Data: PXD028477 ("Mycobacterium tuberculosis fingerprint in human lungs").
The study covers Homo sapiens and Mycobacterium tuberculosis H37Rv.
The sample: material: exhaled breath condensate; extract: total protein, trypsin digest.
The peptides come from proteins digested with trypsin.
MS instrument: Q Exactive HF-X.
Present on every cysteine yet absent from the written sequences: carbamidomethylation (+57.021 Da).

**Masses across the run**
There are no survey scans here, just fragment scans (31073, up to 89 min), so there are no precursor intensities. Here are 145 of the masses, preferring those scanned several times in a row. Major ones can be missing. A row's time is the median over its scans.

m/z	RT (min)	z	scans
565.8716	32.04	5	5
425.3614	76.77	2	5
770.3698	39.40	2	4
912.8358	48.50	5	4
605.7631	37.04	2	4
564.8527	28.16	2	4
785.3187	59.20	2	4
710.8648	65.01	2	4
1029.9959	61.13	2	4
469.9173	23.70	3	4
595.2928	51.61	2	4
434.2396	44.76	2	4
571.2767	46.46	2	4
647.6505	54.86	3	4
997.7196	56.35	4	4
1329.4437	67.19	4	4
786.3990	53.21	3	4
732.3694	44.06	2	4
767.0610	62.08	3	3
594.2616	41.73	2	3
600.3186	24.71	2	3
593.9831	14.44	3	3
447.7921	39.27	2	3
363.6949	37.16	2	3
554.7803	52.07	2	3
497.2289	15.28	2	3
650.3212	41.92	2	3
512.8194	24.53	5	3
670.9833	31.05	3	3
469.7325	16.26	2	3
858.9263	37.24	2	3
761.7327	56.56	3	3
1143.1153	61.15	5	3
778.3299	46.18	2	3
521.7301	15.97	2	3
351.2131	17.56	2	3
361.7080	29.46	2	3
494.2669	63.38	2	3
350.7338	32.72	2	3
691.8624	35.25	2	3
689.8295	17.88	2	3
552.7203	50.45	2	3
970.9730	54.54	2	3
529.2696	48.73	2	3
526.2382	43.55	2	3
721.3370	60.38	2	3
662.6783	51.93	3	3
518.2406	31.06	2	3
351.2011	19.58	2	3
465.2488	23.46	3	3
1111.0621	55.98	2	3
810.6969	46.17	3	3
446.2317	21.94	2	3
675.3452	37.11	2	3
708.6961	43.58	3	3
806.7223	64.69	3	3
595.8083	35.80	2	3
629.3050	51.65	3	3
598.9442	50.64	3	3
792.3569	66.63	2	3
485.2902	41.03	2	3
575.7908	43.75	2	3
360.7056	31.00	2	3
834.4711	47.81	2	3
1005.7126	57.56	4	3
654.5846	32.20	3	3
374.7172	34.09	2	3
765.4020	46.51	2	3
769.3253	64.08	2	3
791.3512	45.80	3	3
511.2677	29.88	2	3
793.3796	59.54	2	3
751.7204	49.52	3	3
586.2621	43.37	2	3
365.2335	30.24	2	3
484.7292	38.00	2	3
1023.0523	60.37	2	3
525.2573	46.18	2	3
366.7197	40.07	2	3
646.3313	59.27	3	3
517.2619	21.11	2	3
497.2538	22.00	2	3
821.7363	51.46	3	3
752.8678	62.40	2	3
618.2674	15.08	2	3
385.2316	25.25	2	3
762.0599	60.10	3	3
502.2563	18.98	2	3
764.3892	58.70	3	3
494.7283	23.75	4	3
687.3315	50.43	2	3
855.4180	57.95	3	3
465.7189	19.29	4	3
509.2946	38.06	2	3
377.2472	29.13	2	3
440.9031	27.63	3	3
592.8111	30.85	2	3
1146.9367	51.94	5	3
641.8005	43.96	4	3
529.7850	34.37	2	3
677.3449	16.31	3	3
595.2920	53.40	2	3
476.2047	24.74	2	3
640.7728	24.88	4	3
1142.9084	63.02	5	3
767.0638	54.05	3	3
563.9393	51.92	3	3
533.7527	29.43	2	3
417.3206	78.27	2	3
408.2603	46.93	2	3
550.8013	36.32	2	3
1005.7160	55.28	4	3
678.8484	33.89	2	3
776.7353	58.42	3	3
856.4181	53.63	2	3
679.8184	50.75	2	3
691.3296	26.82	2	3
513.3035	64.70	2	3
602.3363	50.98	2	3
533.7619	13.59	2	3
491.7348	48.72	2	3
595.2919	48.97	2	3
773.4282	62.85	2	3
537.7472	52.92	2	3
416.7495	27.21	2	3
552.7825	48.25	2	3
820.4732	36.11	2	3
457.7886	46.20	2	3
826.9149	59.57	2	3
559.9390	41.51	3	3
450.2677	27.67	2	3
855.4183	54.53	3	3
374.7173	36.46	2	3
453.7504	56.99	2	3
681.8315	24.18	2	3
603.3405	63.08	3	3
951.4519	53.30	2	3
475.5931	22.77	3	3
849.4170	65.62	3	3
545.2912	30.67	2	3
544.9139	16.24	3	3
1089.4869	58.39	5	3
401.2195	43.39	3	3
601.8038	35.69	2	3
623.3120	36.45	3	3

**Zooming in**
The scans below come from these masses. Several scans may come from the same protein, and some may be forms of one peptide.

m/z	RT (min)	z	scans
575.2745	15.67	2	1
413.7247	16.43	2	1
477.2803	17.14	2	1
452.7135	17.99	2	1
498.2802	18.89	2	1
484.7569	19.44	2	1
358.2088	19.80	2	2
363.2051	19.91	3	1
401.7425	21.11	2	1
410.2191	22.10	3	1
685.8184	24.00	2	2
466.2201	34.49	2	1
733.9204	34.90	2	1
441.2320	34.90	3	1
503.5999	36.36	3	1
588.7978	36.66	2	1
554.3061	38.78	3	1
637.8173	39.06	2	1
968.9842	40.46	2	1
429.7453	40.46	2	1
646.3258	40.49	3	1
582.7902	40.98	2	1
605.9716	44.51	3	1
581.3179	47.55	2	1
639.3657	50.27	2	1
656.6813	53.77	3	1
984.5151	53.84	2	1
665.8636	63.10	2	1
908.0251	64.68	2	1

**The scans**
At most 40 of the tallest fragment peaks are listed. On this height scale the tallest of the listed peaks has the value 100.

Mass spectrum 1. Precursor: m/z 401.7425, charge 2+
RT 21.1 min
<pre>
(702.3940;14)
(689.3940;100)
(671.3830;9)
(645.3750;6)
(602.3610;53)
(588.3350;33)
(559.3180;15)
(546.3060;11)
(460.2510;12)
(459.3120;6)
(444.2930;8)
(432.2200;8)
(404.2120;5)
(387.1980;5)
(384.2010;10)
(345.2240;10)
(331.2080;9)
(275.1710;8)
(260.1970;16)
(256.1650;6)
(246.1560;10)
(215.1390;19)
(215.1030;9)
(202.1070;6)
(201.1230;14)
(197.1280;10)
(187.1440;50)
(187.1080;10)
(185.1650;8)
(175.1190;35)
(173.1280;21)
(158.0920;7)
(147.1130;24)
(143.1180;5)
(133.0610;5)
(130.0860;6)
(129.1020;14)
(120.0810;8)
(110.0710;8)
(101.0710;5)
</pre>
Candidates:
#1 ISGTLGVR - very strong
What each peak is: 175.1190: y1, 331.2080: y3, 444.2930: y4, 602.3610: y6, 689.3940: y7, 201.1230: b2, 158.0920: y1-NH3, 671.3830: y7-H2O, 173.1280: a2, 187.1440: TL-CO internal, 197.1280: TL-H2O internal, 215.1390: TL internal

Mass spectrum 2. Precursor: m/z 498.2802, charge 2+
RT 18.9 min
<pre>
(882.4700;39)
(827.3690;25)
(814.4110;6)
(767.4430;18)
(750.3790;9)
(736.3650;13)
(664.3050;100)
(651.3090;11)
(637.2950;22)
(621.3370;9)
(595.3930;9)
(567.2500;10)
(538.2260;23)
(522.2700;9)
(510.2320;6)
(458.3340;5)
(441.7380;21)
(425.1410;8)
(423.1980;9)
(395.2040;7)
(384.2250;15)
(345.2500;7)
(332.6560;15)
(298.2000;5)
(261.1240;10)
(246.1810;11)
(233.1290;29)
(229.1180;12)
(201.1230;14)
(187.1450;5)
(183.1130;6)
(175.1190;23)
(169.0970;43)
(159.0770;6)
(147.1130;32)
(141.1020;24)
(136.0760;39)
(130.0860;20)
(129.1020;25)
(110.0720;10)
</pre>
Candidates:
#1 IDGDHIVVK - very strong
What each peak is: 147.1130: y1, 246.1810: y2, 345.2500: y3, 458.3340: y4, 595.3930: y5, 298.2000: y5++, 767.4430: y7, 384.2250: y7++, 882.4700: y8, 441.7380: y8++, 229.1180: b2, 538.2260: b5, 651.3090: b6, 750.3790: b7, 129.1020: y1-H2O, 130.0860: y1-NH3, 201.1230: a2, 510.2320: a5, 423.1980: GDHI internal, 425.1410: DGDH internal, 110.0720: imm H

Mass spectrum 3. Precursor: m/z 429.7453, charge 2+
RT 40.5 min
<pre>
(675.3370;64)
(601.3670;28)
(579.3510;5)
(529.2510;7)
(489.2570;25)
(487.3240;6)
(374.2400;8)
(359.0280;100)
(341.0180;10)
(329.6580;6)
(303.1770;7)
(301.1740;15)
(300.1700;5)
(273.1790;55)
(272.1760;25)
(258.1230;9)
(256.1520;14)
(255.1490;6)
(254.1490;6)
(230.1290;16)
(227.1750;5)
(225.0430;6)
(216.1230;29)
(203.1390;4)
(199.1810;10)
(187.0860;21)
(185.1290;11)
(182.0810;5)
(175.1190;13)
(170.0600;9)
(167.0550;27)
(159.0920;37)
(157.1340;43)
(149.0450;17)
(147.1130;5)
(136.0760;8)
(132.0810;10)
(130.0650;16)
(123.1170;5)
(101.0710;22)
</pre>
Candidates:
#1 AWNLGGLK - strong
What each peak is: 147.1130: y1, 374.2400: y4, 487.3240: y5, 601.3670: y6, 258.1230: b2, 230.1290: a2, 159.0920: imm W

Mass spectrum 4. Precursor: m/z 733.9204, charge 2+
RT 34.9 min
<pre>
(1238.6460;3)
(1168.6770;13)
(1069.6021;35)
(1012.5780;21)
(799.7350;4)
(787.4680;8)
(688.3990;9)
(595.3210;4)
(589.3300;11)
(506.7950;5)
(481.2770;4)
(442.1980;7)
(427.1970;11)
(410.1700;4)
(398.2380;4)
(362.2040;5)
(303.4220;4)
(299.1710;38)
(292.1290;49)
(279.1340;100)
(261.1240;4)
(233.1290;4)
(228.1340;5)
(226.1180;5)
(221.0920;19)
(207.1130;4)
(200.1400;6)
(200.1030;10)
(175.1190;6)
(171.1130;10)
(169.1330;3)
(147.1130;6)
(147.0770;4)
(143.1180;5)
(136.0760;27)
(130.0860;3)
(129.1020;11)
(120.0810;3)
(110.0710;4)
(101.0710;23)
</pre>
Candidates:
#1 VAQVGPQVVNINTK - very strong
What each peak is: 147.1130: y1, 362.2040: y3, 589.3300: y5, 688.3990: y6, 787.4680: y7, 1012.5780: y9, 506.7950: y9++, 1069.6021: y10, 1168.6770: y11, 171.1130: b2, 299.1710: b3, 398.2380: b4, 129.1020: y1-H2O, 130.0860: y1-NH3, 143.1180: a2, 101.0710: imm Q

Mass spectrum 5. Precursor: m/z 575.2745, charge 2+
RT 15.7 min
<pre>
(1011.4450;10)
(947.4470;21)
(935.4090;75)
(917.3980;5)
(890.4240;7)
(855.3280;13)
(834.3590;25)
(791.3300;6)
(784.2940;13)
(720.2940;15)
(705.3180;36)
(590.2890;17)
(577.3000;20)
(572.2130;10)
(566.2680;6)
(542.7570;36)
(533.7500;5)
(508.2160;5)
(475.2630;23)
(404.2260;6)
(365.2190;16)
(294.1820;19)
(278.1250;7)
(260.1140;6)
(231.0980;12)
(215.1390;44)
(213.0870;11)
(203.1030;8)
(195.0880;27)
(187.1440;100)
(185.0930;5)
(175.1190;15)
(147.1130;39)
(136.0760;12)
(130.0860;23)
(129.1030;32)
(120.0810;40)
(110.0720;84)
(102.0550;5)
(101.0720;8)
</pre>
Candidates:
#1 TLTEDDASAAR - very strong
What each peak is: 175.1190: y1, 404.2260: y4, 475.2630: y5, 590.2890: y6, 705.3180: y7, 834.3590: y8, 935.4090: y9, 215.1390: b2, 917.3980: y9-H2O, 187.1440: a2, 566.2680: prec-H2O++, 203.1030: TE-CO internal, 213.0870: TE-H2O internal, 231.0980: TE internal, 102.0550: imm E
Likely also present: HGM[+15.9949]TEPDAFK [z=2] - 147.1130: y1, 195.0880: b2, 294.1820: y2, 365.2190: y3, 572.2130: b5, 577.3000: y5, 784.2940: b7, 855.3280: b8, 1011.4450: y9

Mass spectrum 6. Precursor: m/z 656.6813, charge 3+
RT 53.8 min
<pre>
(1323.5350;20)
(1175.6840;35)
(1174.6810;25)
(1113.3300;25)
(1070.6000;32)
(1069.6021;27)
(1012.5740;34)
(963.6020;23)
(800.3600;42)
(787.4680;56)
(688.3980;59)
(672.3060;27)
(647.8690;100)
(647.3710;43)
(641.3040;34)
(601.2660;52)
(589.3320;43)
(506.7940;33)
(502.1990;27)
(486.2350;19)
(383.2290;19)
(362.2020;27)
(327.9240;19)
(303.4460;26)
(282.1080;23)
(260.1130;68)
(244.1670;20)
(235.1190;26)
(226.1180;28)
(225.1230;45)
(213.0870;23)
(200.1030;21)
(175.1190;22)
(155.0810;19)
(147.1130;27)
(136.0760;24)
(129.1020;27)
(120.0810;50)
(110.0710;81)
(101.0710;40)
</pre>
Against scan 4, this peptide measures about 501.20 Da heavier. The peaks in common include that scan's y1, y3, y5, y6, y7, y9, y9++ and y10. Moved by the same mass: that scan's b2 to 672.3060 (b7 here), b3 to 800.3600 (b8 here).
Candidates:
#1 DPSAMVAQVGPQVVNINTK - very strong
What each peak is: 147.1130: y1, 362.2020: y3, 589.3320: y5, 688.3980: y6, 787.4680: y7, 1012.5740: y9, 506.7940: y9++, 1069.6021: y10, 213.0870: b2, 502.1990: b5, 601.2660: b6, 672.3060: b7, 800.3600: b8, 129.1020: y1-H2O, 282.1080: b3-H2O, 486.2350: PSAMV internal, 101.0710: imm Q, 1070.6000: y10 13C

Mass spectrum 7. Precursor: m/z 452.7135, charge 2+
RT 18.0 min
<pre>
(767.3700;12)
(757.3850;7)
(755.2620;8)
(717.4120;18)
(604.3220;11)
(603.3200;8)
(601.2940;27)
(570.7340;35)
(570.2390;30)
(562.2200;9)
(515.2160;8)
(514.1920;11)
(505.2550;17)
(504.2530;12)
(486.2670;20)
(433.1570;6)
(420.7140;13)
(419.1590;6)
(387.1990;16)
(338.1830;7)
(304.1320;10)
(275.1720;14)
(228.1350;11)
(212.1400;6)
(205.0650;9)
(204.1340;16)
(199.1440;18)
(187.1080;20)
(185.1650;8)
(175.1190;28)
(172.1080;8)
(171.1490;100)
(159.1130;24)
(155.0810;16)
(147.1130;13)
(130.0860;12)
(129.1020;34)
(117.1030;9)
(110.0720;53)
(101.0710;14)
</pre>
Candidates:
#1 M[+15.9949]GVDVPDR - very strong
What each peak is: 175.1190: y1, 387.1990: y3, 486.2670: y4, 601.2940: y5, 757.3850: y7, 205.0650: b2, 304.1320: b3, 419.1590: b4, 420.7140: prec-CH4SO++

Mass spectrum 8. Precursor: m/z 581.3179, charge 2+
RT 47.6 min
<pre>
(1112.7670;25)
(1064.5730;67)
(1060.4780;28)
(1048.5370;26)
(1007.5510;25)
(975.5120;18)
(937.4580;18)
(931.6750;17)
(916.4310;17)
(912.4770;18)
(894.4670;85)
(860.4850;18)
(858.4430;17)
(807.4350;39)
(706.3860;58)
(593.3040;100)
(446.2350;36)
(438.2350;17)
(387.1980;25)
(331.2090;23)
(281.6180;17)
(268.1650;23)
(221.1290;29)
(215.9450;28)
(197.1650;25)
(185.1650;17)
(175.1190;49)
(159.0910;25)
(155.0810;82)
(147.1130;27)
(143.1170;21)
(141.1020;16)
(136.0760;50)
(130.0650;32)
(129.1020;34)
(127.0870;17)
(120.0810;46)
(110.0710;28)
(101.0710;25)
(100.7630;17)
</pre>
Candidates:
#1 PGLSTIFSPSR - very strong
What each peak is: 175.1190: y1, 446.2350: y4, 593.3040: y5, 706.3860: y6, 807.4350: y7, 894.4670: y8, 1007.5510: y9, 1064.5730: y10, 155.0810: b2, 268.1650: b3, 438.2350: b5-H2O, 127.0870: a2, 120.0810: imm F

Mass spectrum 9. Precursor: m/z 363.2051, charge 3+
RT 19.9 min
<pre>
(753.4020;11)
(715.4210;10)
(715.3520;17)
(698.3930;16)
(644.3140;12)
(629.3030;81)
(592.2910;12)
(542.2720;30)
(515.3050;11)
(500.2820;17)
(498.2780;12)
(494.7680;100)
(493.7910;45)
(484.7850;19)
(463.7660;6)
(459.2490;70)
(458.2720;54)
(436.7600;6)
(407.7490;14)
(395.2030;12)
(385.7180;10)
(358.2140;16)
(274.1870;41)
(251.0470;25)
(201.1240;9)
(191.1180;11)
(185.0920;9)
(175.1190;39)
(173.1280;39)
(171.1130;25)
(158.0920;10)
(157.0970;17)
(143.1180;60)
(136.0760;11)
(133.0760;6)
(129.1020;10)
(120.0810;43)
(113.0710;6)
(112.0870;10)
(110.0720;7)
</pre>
Candidates:
#1 VAFNRPEVR - very strong
What each peak is: 175.1190: y1, 274.1870: y2, 500.2820: y4, 385.7180: y6++, 459.2490: y7++, 494.7680: y8++, 171.1130: b2, 158.0920: y1-NH3, 753.4020: y6-NH3, 143.1180: a2, 112.0870: imm R-NH3, 120.0810: imm F

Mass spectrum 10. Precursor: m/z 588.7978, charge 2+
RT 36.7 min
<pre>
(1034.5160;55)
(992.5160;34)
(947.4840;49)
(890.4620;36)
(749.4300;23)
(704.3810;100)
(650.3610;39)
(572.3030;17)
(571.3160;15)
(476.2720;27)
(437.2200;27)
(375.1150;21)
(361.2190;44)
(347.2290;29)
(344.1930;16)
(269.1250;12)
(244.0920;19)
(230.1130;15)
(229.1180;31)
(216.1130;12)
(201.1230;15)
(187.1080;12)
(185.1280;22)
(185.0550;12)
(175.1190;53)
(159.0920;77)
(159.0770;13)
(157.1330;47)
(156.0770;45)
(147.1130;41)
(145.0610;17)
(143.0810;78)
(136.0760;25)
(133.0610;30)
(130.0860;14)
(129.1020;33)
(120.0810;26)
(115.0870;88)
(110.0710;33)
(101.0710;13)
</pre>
Candidates:
#1 AASGWDIETVK - very strong
What each peak is: 147.1130: y1, 347.2290: y3, 476.2720: y4, 704.3810: y6, 890.4620: y7, 947.4840: y8, 1034.5160: y9, 143.0810: b2, 230.1130: b3, 129.1020: y1-H2O, 130.0860: y1-NH3, 437.2200: y7-NH3++, 269.1250: b4-H2O, 115.0870: a2, 145.0610: SG internal, 159.0770: AS internal, 201.1230: TV internal, 229.1180: DI internal, 159.0920: imm W

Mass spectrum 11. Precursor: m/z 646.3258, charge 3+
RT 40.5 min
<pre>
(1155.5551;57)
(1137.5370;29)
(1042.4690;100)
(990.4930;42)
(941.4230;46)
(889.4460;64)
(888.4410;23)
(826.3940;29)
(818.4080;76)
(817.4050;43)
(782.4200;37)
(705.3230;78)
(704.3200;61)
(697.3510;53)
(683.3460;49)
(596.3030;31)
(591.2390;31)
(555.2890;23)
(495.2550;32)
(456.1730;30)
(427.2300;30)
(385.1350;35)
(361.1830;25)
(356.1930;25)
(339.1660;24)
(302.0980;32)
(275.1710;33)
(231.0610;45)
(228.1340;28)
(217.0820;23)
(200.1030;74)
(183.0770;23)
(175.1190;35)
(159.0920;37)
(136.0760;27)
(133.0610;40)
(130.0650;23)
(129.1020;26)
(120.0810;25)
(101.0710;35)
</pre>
Candidates:
#1 AQAGVQQVLTDETTGYGAK - very strong
What each peak is: 275.1710: y3, 495.2550: y5, 596.3030: y6, 697.3510: y7, 826.3940: y8, 941.4230: y9, 1042.4690: y10, 1155.5551: y11, 200.1030: b2, 427.2300: b5, 555.2890: b6, 683.3460: b7, 782.4200: b8, 129.1020: y1-H2O, 1137.5370: y11-H2O, 183.0770: b2-NH3, 217.0820: TD internal, 228.1340: VQ internal, 356.1930: VQQ internal, 101.0710: imm Q, 136.0760: imm Y
Likely also present: DDATAILDDADR [z=2] - 175.1190: y1, 231.0610: b2, 302.0980: b3, 361.1830: y3, 591.2390: y5, 704.3200: y6, 817.4050: y7, 888.4410: y8

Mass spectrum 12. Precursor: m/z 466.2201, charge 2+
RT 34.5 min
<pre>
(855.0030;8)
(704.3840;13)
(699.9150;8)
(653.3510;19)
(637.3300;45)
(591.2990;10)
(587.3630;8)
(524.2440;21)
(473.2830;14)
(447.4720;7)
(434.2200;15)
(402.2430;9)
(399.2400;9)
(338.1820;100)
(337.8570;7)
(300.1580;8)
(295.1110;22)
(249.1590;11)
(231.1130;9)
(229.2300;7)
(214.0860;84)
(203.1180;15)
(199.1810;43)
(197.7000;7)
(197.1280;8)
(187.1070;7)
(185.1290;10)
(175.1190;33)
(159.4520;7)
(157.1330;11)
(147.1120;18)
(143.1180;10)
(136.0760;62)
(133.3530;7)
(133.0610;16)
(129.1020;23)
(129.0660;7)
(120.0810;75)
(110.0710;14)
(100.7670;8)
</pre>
Candidates:
#1 FM[+15.9949]LADYR - strong
What each peak is: 175.1190: y1, 338.1820: y2, 524.2440: y4, 637.3300: y5, 295.1110: b2, 231.1130: b2-CH4SO, 434.2200: prec-CH4SO++, 157.1330: LA-CO internal, 185.1290: LA internal, 300.1580: LAD internal, 120.0810: imm F, 136.0760: imm Y

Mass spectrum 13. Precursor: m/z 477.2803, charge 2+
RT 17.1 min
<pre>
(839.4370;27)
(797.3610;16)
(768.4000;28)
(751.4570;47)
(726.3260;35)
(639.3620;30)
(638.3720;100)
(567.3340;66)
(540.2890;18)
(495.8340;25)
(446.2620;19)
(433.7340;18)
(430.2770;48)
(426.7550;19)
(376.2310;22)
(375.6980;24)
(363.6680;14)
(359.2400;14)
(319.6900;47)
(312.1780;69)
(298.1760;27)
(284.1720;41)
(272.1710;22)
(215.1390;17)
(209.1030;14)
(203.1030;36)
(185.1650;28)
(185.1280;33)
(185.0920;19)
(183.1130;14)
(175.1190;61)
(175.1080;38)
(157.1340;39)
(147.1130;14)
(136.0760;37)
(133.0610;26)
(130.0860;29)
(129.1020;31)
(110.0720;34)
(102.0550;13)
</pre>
Candidates:
#1 TTIAHAIAR - very strong
What each peak is: 175.1190: y1, 359.2400: y3, 430.2770: y4, 567.3340: y5, 284.1720: y5++, 638.3720: y6, 319.6900: y6++, 751.4570: y7, 376.2310: y7++, 426.7550: y8++, 203.1030: b2, 185.0920: b2-H2O, 298.1760: b3-H2O, 175.1080: a2, 157.1340: IA-CO internal, 185.1280: IA internal, 209.1030: AH internal, 215.1390: TI internal, 110.0720: imm H

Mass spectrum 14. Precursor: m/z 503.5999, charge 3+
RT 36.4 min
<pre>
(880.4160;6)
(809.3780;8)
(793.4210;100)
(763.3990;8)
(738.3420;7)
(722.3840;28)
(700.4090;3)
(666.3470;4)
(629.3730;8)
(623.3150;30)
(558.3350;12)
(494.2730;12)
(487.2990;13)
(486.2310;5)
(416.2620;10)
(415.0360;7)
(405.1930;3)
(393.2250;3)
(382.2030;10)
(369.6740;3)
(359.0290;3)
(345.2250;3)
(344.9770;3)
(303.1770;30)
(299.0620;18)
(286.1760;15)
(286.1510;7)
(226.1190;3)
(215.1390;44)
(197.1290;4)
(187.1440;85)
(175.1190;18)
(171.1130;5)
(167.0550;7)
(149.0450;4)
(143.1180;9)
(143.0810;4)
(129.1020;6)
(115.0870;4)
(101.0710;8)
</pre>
Candidates:
#1 APQPDSAAAAAAAAAVR - very strong
What each peak is: 175.1190: y1, 345.2250: y3, 416.2620: y4, 487.2990: y5, 558.3350: y6, 629.3730: y7, 700.4090: y8, 738.3420: b8, 809.3780: b9, 880.4160: b10, 101.0710: imm Q
Likely also present: TLAVETFAR [z=2] - 215.1390: b2, 286.1760: b3, 393.2250: y3, 494.2730: y4, 623.3150: y5, 722.3840: y6, 793.4210: y7

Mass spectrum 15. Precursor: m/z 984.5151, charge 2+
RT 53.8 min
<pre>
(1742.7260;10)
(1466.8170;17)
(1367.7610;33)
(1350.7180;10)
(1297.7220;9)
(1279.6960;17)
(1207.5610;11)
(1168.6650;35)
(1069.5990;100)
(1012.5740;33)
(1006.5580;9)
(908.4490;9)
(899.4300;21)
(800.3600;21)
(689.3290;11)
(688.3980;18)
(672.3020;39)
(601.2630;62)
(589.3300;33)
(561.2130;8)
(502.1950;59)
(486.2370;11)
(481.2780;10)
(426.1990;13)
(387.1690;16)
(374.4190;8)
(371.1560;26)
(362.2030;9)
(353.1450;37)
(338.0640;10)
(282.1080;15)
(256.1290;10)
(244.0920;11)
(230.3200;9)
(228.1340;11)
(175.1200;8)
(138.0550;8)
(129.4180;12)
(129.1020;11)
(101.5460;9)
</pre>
The same neutral mass as scan 6, at another charge and at about the same time. Recurring here: that scan's b6, b7, b8, y3, y5, y6, y9 and y10.
Candidates:
#1 DPSAMVAQVGPQVVNINTK - very strong
What each peak is: 362.2030: y3, 589.3300: y5, 688.3980: y6, 1012.5740: y9, 1069.5990: y10, 1168.6650: y11, 1367.7610: y13, 371.1560: b4, 502.1950: b5, 601.2630: b6, 672.3020: b7, 800.3600: b8, 899.4300: b9, 129.1020: y1-H2O, 1279.6960: y12-NH3, 282.1080: b3-H2O, 353.1450: b4-H2O, 228.1340: QV internal, 256.1290: PSA internal, 387.1690: PSAM internal, 486.2370: PSAMV internal

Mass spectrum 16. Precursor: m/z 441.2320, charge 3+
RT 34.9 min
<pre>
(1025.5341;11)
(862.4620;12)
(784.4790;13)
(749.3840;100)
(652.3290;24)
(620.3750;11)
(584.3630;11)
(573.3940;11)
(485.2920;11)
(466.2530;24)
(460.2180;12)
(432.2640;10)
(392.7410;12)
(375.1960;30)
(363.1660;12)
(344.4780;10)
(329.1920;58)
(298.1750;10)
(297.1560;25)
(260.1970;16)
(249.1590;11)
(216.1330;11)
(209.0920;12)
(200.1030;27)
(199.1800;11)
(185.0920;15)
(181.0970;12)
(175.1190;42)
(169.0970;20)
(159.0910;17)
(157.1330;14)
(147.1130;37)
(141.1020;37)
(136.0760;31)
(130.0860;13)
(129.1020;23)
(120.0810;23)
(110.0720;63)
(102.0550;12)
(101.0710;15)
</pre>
Candidates:
#1 PAQYLPWHPGR - very strong
What each peak is: 175.1190: y1, 329.1920: y3, 466.2530: y4, 652.3290: y5, 749.3840: y6, 375.1960: y6++, 862.4620: y7, 1025.5341: y8, 169.0970: b2, 297.1560: b3, 460.2180: b4, 141.1020: a2, 200.1030: AQ internal, 363.1660: AQY internal, 101.0710: imm Q, 110.0720: imm H, 136.0760: imm Y, 159.0910: imm W

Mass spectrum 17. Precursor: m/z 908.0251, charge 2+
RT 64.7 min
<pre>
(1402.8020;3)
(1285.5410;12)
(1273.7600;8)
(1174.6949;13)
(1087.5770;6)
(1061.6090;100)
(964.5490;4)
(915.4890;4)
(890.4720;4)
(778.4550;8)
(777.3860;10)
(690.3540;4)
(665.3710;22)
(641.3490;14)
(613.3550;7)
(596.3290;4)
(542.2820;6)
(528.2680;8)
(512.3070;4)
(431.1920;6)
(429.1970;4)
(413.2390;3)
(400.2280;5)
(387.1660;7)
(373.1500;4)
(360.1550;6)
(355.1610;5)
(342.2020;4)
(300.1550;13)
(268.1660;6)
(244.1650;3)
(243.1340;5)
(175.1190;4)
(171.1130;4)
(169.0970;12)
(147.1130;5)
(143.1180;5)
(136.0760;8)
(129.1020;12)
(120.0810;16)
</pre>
Candidates:
#1 LEGLEVIPSVLPPAPAGR - very strong
What each peak is: 175.1190: y1, 400.2280: y4, 665.3710: y7, 778.4550: y8, 964.5490: y10, 1061.6090: y11, 1174.6949: y12, 1273.7600: y13, 1402.8020: y14, 243.1340: b2, 300.1550: b3, 413.2390: b4, 542.2820: b5, 641.3490: b6, 613.3550: a6, 143.1180: GL-CO internal, 169.0970: PA internal, 171.1130: GL internal, 342.2020: LEV internal, 429.1970: EGLE internal

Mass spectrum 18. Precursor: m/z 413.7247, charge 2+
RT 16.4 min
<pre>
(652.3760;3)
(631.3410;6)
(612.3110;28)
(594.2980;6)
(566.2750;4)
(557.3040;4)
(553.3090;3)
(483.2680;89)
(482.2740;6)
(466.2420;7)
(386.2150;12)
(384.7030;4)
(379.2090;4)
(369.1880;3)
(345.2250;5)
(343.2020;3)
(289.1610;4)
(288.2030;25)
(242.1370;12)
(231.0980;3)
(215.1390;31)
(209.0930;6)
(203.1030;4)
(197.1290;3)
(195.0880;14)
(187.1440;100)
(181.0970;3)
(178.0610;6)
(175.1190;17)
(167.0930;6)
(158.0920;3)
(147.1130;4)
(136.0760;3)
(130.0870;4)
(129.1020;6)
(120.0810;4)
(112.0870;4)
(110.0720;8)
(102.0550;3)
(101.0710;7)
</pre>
Candidates:
#1 TLEPPNR - very strong
What each peak is: 175.1190: y1, 289.1610: y2, 386.2150: y3, 483.2680: y4, 242.1370: y4++, 612.3110: y5, 215.1390: b2, 158.0920: y1-NH3, 369.1880: y3-NH3, 466.2420: y4-NH3, 594.2980: y5-H2O, 197.1290: b2-H2O, 187.1440: a2, 102.0550: imm E, 112.0870: imm R-NH3

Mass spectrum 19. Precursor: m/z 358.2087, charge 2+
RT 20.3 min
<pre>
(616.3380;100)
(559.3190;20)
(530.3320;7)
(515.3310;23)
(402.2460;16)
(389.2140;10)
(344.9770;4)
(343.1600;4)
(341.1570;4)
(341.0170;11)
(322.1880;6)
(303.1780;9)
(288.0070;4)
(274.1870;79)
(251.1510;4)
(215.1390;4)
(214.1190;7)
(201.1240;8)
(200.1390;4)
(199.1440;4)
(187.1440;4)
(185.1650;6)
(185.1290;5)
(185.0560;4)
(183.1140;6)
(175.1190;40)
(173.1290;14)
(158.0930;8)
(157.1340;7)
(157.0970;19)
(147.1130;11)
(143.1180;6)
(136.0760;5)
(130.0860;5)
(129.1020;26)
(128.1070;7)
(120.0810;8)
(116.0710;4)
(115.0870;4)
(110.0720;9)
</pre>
Candidates:
#1 VGGLDVR - very strong
What each peak is: 175.1190: y1, 274.1870: y2, 389.2140: y3, 559.3190: y5, 616.3380: y6, 157.0970: b2, 214.1190: b3, 158.0930: y1-NH3, 129.1020: a2, 343.1600: GGLD internal

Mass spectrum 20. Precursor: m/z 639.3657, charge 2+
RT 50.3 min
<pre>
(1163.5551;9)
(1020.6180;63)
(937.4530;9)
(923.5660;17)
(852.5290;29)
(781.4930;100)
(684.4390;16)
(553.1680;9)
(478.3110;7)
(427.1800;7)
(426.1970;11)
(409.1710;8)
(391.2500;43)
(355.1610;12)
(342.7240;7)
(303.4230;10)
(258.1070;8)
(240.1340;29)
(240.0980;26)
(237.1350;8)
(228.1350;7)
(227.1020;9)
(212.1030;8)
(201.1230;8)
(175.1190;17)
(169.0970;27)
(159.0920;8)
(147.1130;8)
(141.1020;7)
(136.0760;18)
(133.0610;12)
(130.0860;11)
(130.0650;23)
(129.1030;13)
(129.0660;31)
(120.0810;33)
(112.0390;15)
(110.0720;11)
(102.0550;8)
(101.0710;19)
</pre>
Candidates:
#1 [+42.0106]-SQPAAPPVLTVR - very strong
What each peak is: 175.1190: y1, 684.4390: y6, 342.7240: y6++, 781.4930: y7, 391.2500: y7++, 852.5290: y8, 923.5660: y9, 1020.6180: y10, 258.1070: b2, 355.1610: b3, 426.1970: b4, 240.0980: b2-H2O, 409.1710: b4-NH3, 102.0550: a1, 141.1020: PA-CO internal, 169.0970: PA internal, 201.1230: TV internal, 240.1340: PAA internal, 101.0710: imm Q

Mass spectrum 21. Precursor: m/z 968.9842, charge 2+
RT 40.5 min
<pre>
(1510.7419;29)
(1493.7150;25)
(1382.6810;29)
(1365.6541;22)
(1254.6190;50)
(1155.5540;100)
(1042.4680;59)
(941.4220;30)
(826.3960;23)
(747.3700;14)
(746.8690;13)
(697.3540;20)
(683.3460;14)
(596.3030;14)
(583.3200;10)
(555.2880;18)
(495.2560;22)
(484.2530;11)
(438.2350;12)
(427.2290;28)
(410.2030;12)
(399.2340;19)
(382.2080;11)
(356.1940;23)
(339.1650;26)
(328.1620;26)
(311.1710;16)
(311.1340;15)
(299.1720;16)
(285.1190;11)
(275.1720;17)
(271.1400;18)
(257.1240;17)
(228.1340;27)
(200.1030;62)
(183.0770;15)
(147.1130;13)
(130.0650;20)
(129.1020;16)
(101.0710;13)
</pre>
The same neutral mass as scan 11, in a different charge state and at about the same time. Shared peaks include scan 11's y3, y5, y6, y7, y8, y9, y10 and y11.
Candidates:
#1 AQAGVQQVLTDETTGYGAK - very strong
What each peak is: 147.1130: y1, 275.1720: y3, 438.2350: y4, 495.2560: y5, 596.3030: y6, 697.3540: y7, 826.3960: y8, 941.4220: y9, 1042.4680: y10, 1155.5540: y11, 1254.6190: y12, 1382.6810: y13, 1510.7419: y14, 200.1030: b2, 271.1400: b3, 328.1620: b4, 427.2290: b5, 555.2880: b6, 683.3460: b7, 129.1020: y1-H2O, 1365.6541: y13-NH3, 1493.7150: y14-NH3, 746.8690: y14-H2O++, 183.0770: b2-NH3, 311.1340: b4-NH3, 410.2030: b5-NH3, 399.2340: a5, 228.1340: VQ internal, 257.1240: QQ internal, 356.1940: VQQ internal, 101.0710: imm Q, 747.3700: y14-H2O++ 13C

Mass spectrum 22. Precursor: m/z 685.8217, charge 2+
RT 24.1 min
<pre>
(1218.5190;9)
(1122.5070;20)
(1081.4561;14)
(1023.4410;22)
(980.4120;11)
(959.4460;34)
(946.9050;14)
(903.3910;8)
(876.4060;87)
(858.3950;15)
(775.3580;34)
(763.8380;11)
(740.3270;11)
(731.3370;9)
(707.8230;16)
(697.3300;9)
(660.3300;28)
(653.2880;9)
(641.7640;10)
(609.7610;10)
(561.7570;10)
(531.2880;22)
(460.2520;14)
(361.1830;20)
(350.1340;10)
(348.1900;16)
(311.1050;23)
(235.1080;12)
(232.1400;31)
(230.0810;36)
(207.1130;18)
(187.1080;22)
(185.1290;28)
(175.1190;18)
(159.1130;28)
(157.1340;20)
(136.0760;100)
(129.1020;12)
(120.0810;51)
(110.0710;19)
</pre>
Candidates:
#1 LAYM[+15.9949]TDEAVEGR - strong
What each peak is: 175.1190: y1, 232.1400: y2, 361.1830: y3, 460.2520: y4, 531.2880: y5, 660.3300: y6, 775.3580: y7, 876.4060: y8, 1023.4410: y9, 185.1290: b2, 348.1900: b3, 858.3950: y8-H2O, 959.4460: y9-CH4SO, 1122.5070: y10-CH4SO, 157.1340: a2, 207.1130: AY-CO internal, 235.1080: AY internal, 311.1050: YM[+15.9949] internal, 136.0760: imm Y

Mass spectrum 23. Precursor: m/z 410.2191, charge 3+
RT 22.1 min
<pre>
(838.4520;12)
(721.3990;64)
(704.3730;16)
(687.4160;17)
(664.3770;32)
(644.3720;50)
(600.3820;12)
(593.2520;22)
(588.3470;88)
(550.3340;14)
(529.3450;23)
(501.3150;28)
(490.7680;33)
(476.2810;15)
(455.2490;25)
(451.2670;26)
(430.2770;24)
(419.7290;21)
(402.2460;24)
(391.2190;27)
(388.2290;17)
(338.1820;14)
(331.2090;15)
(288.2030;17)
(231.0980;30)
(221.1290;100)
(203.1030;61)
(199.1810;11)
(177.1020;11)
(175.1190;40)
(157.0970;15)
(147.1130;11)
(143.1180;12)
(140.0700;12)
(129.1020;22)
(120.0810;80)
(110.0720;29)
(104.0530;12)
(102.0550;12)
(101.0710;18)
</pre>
Candidates:
#1 TFAAGHDVVVGR - very strong
What each peak is: 175.1190: y1, 331.2090: y3, 430.2770: y4, 529.3450: y5, 644.3720: y6, 391.2190: y7++, 838.4520: y8, 419.7290: y8++, 455.2490: y9++, 490.7680: y10++, 221.1290: a2, 110.0720: imm H, 120.0810: imm F
Likely also present: VGNVLYR [z=2] - 157.0970: b2, 338.1820: y2, 451.2670: y3, 550.3340: y4, 664.3770: y5, 721.3990: y6

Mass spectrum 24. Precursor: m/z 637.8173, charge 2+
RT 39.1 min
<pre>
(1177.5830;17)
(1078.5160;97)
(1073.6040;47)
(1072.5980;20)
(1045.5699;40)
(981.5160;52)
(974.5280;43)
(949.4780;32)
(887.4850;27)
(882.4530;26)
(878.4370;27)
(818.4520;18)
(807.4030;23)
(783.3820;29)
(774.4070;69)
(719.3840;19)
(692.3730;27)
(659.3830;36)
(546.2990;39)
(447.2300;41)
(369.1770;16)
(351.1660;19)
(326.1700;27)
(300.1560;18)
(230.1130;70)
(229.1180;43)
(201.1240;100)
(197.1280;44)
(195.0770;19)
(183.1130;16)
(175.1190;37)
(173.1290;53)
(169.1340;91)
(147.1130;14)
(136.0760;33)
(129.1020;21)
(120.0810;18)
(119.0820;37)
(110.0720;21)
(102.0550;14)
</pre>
Candidates:
#1 PVEAADAFEAVR - strong
What each peak is: 175.1190: y1, 692.3730: y6, 807.4030: y7, 878.4370: y8, 949.4780: y9, 1078.5160: y10, 1177.5830: y11, 197.1280: b2, 326.1700: b3, 169.1340: a2, 300.1560: VEA internal, 102.0550: imm E, 120.0810: imm F

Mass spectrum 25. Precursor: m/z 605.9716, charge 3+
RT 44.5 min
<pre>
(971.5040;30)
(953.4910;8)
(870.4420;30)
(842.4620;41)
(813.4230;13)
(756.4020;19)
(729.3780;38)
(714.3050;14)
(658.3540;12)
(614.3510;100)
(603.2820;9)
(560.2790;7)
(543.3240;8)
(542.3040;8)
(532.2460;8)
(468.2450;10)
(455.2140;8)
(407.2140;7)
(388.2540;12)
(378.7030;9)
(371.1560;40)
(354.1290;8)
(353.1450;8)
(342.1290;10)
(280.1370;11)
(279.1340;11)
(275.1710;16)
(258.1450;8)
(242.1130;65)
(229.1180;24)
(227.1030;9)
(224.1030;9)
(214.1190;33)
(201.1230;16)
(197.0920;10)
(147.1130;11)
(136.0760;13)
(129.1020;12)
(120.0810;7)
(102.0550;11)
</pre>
Candidates:
#1 RPTDDEIAM[+15.9949]LDASLPR - weak
What each peak is: 543.3240: y5, 658.3540: y6, 714.3050: b6, 971.5040: y9-H2O, 102.0550: imm E

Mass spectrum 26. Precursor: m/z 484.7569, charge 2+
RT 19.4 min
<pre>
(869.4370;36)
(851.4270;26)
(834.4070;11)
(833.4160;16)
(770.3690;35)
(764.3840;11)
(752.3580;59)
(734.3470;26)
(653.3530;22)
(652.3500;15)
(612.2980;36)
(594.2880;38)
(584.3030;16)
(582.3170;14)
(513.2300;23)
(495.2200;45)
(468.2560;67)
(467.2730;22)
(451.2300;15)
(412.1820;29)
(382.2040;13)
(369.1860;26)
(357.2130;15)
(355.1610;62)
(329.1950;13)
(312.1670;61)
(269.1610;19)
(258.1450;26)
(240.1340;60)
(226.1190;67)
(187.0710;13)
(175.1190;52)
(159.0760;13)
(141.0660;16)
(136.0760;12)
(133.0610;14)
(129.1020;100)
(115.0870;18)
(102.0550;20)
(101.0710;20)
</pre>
Candidates: no confident match

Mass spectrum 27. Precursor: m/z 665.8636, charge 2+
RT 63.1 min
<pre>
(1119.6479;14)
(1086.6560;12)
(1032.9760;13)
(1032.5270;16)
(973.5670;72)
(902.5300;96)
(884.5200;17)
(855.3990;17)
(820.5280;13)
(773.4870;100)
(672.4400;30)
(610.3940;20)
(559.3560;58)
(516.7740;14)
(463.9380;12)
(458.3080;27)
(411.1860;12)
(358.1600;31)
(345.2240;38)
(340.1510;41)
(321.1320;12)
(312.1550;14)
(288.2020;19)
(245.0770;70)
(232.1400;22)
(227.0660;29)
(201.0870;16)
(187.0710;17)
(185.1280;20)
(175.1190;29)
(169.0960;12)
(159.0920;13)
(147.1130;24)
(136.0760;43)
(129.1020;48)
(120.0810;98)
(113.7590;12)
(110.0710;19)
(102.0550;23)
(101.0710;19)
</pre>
Candidates:
#1 EDLAETLTILGR - very strong
What each peak is: 175.1190: y1, 232.1400: y2, 345.2240: y3, 458.3080: y4, 559.3560: y5, 672.4400: y6, 773.4870: y7, 902.5300: y8, 973.5670: y9, 1086.6560: y10, 245.0770: b2, 358.1600: b3, 884.5200: y8-H2O, 227.0660: b2-H2O, 340.1510: b3-H2O, 411.1860: b4-H2O, 102.0550: a1, 185.1280: LA internal, 201.0870: AE internal

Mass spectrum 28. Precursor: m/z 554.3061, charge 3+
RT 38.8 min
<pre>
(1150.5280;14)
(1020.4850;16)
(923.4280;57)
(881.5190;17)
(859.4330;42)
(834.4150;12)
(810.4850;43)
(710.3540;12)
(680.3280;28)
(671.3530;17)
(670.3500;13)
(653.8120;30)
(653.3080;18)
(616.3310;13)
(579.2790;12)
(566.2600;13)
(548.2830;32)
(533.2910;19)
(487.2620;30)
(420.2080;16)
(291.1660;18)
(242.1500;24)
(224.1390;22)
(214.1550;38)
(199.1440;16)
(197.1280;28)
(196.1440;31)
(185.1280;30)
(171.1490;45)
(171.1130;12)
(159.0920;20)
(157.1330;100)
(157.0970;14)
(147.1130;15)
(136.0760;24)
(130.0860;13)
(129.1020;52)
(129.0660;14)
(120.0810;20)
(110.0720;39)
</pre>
Candidates:
#1 VVSDEIHAPLIPSGAR - strong
What each peak is: 487.2620: y5, 810.4850: y8, 881.5190: y9, 199.1440: b2, 171.1490: a2, 110.0720: imm H
Likely also present: QIIGVEDAYHIESGK [z=3] - 147.1130: y1, 242.1500: b2, 291.1660: y3, 420.2080: y4, 533.2910: y5, 670.3500: y6

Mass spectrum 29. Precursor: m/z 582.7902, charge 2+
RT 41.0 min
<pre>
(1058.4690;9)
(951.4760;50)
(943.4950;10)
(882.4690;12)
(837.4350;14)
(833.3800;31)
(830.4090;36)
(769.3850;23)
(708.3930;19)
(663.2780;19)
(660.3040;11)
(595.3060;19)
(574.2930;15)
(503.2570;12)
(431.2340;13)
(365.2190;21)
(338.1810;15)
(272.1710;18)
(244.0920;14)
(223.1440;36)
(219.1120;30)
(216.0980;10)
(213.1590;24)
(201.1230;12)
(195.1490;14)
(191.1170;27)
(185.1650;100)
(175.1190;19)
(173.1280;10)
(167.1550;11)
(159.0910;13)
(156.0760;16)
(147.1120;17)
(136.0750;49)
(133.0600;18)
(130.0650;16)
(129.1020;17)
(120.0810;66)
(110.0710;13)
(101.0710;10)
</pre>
Candidates:
#1 FALGIM[+15.9949]DEPR - very strong
What each peak is: 175.1190: y1, 272.1710: y2, 663.2780: y5, 833.3800: y7, 219.1120: b2, 769.3850: y7-CH4SO, 882.4690: y8-CH4SO, 191.1170: a2, 431.2340: LGIM[+15.9949] internal, 120.0810: imm F

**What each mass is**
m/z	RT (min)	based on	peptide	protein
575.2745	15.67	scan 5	TLTEDDASAAR	pheT
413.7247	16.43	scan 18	TLEPPNR	mce1C
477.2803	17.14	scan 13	TTIAHAIAR	eccCb1
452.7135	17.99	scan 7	M[+15.9949]GVDVPDR	pheT
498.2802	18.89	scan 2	IDGDHIVVK	mce1C
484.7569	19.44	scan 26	no label	-
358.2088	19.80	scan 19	VGGLDVR	Rv1747 (or a close relative)
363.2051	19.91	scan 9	VAFNRPEVR	menB
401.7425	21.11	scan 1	ISGTLGVR	pheT
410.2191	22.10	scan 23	TFAAGHDVVVGR	Rv1747
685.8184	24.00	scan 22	LAYM[+15.9949]TDEAVEGR	menB
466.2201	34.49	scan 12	FM[+15.9949]LADYR	eccCb1
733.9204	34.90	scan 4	VAQVGPQVVNINTK	Serine protease, putative (L7N4F0)
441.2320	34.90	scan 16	PAQYLPWHPGR	pheT
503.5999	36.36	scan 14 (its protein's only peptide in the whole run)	APQPDSAAAAAAAAAVR	PPE3 (rests on one peptide)
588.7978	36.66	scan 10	AASGWDIETVK	mce1C
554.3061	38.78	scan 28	VVSDEIHAPLIPSGAR	Rv2294
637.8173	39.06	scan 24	PVEAADAFEAVR	pheT
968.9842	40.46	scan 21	AQAGVQQVLTDETTGYGAK	Rv2091c
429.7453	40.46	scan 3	AWNLGGLK	Rv2294
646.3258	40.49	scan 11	AQAGVQQVLTDETTGYGAK	Rv2091c
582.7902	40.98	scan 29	FALGIM[+15.9949]DEPR	eccCb1
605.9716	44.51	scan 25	RPTDDEIAM[+15.9949]LDASLPR (uncertain)	pheT, if the peptide is right
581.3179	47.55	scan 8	PGLSTIFSPSR	pknG
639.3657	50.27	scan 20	[+42.0106]-SQPAAPPVLTVR	Rv1747
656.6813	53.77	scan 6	DPSAMVAQVGPQVVNINTK	Serine protease, putative (L7N4F0)
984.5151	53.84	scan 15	DPSAMVAQVGPQVVNINTK	Serine protease, putative (L7N4F0)
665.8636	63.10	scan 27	EDLAETLTILGR	mce1C
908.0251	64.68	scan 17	LEGLEVIPSVLPPAPAGR	pheT

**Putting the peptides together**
- Scans 1, 5, 7, 16, 17 and 24: 6 peptides of Phenylalanine--tRNA ligase beta subunit (pheT, P9WFU1, Mycobacterium tuberculosis). These scans cover residues 282-289, 421-428, 481-498, 649-660, 674-684 and 804-814 of its 831 residues. Scan 25 may belong here too.
- Scans 2, 10, 18 and 27: 4 peptides of Mce-family protein Mce1C (mce1C, O07415, Mycobacterium tuberculosis). These scans cover residues 3-9, 73-81, 145-155 and 278-289 of its 515 residues.
- Scans 3 and 28: 2 peptides of Putative cystathionine beta-lyase (Rv2294, P9WQ83, Mycobacterium tuberculosis). These scans cover residues 201-216 and 238-245 of its 407 residues.
- Scans 4, 6 and 15: 2 peptides of Serine protease, putative (MT0133, L7N4F0, Mycobacterium tuberculosis). These scans cover residues 51-69 of its 355 residues.
- Scans 9 and 22: 2 peptides of 1,4-dihydroxy-2-naphthoyl-CoA synthase (menB, P9WNP5, Mycobacterium tuberculosis). These scans cover residues 50-58 and 285-296 of its 314 residues.
- Scans 12, 13 and 29: 3 peptides of ESX-1 secretion system protein EccCb1 (eccCb1, P9WNB1, Mycobacterium tuberculosis). These scans cover residues 53-62, 383-391 and 404-410 of its 591 residues.
- Scans 19, 20 and 23: 3 peptides of ABC transporter ATP-binding/permease protein Rv1747 (Rv1747, O65934, Mycobacterium tuberculosis). These scans cover residues 4-15, 22-33 and 316-322 of its 865 residues. 1 of the peptides could also come from a close relative.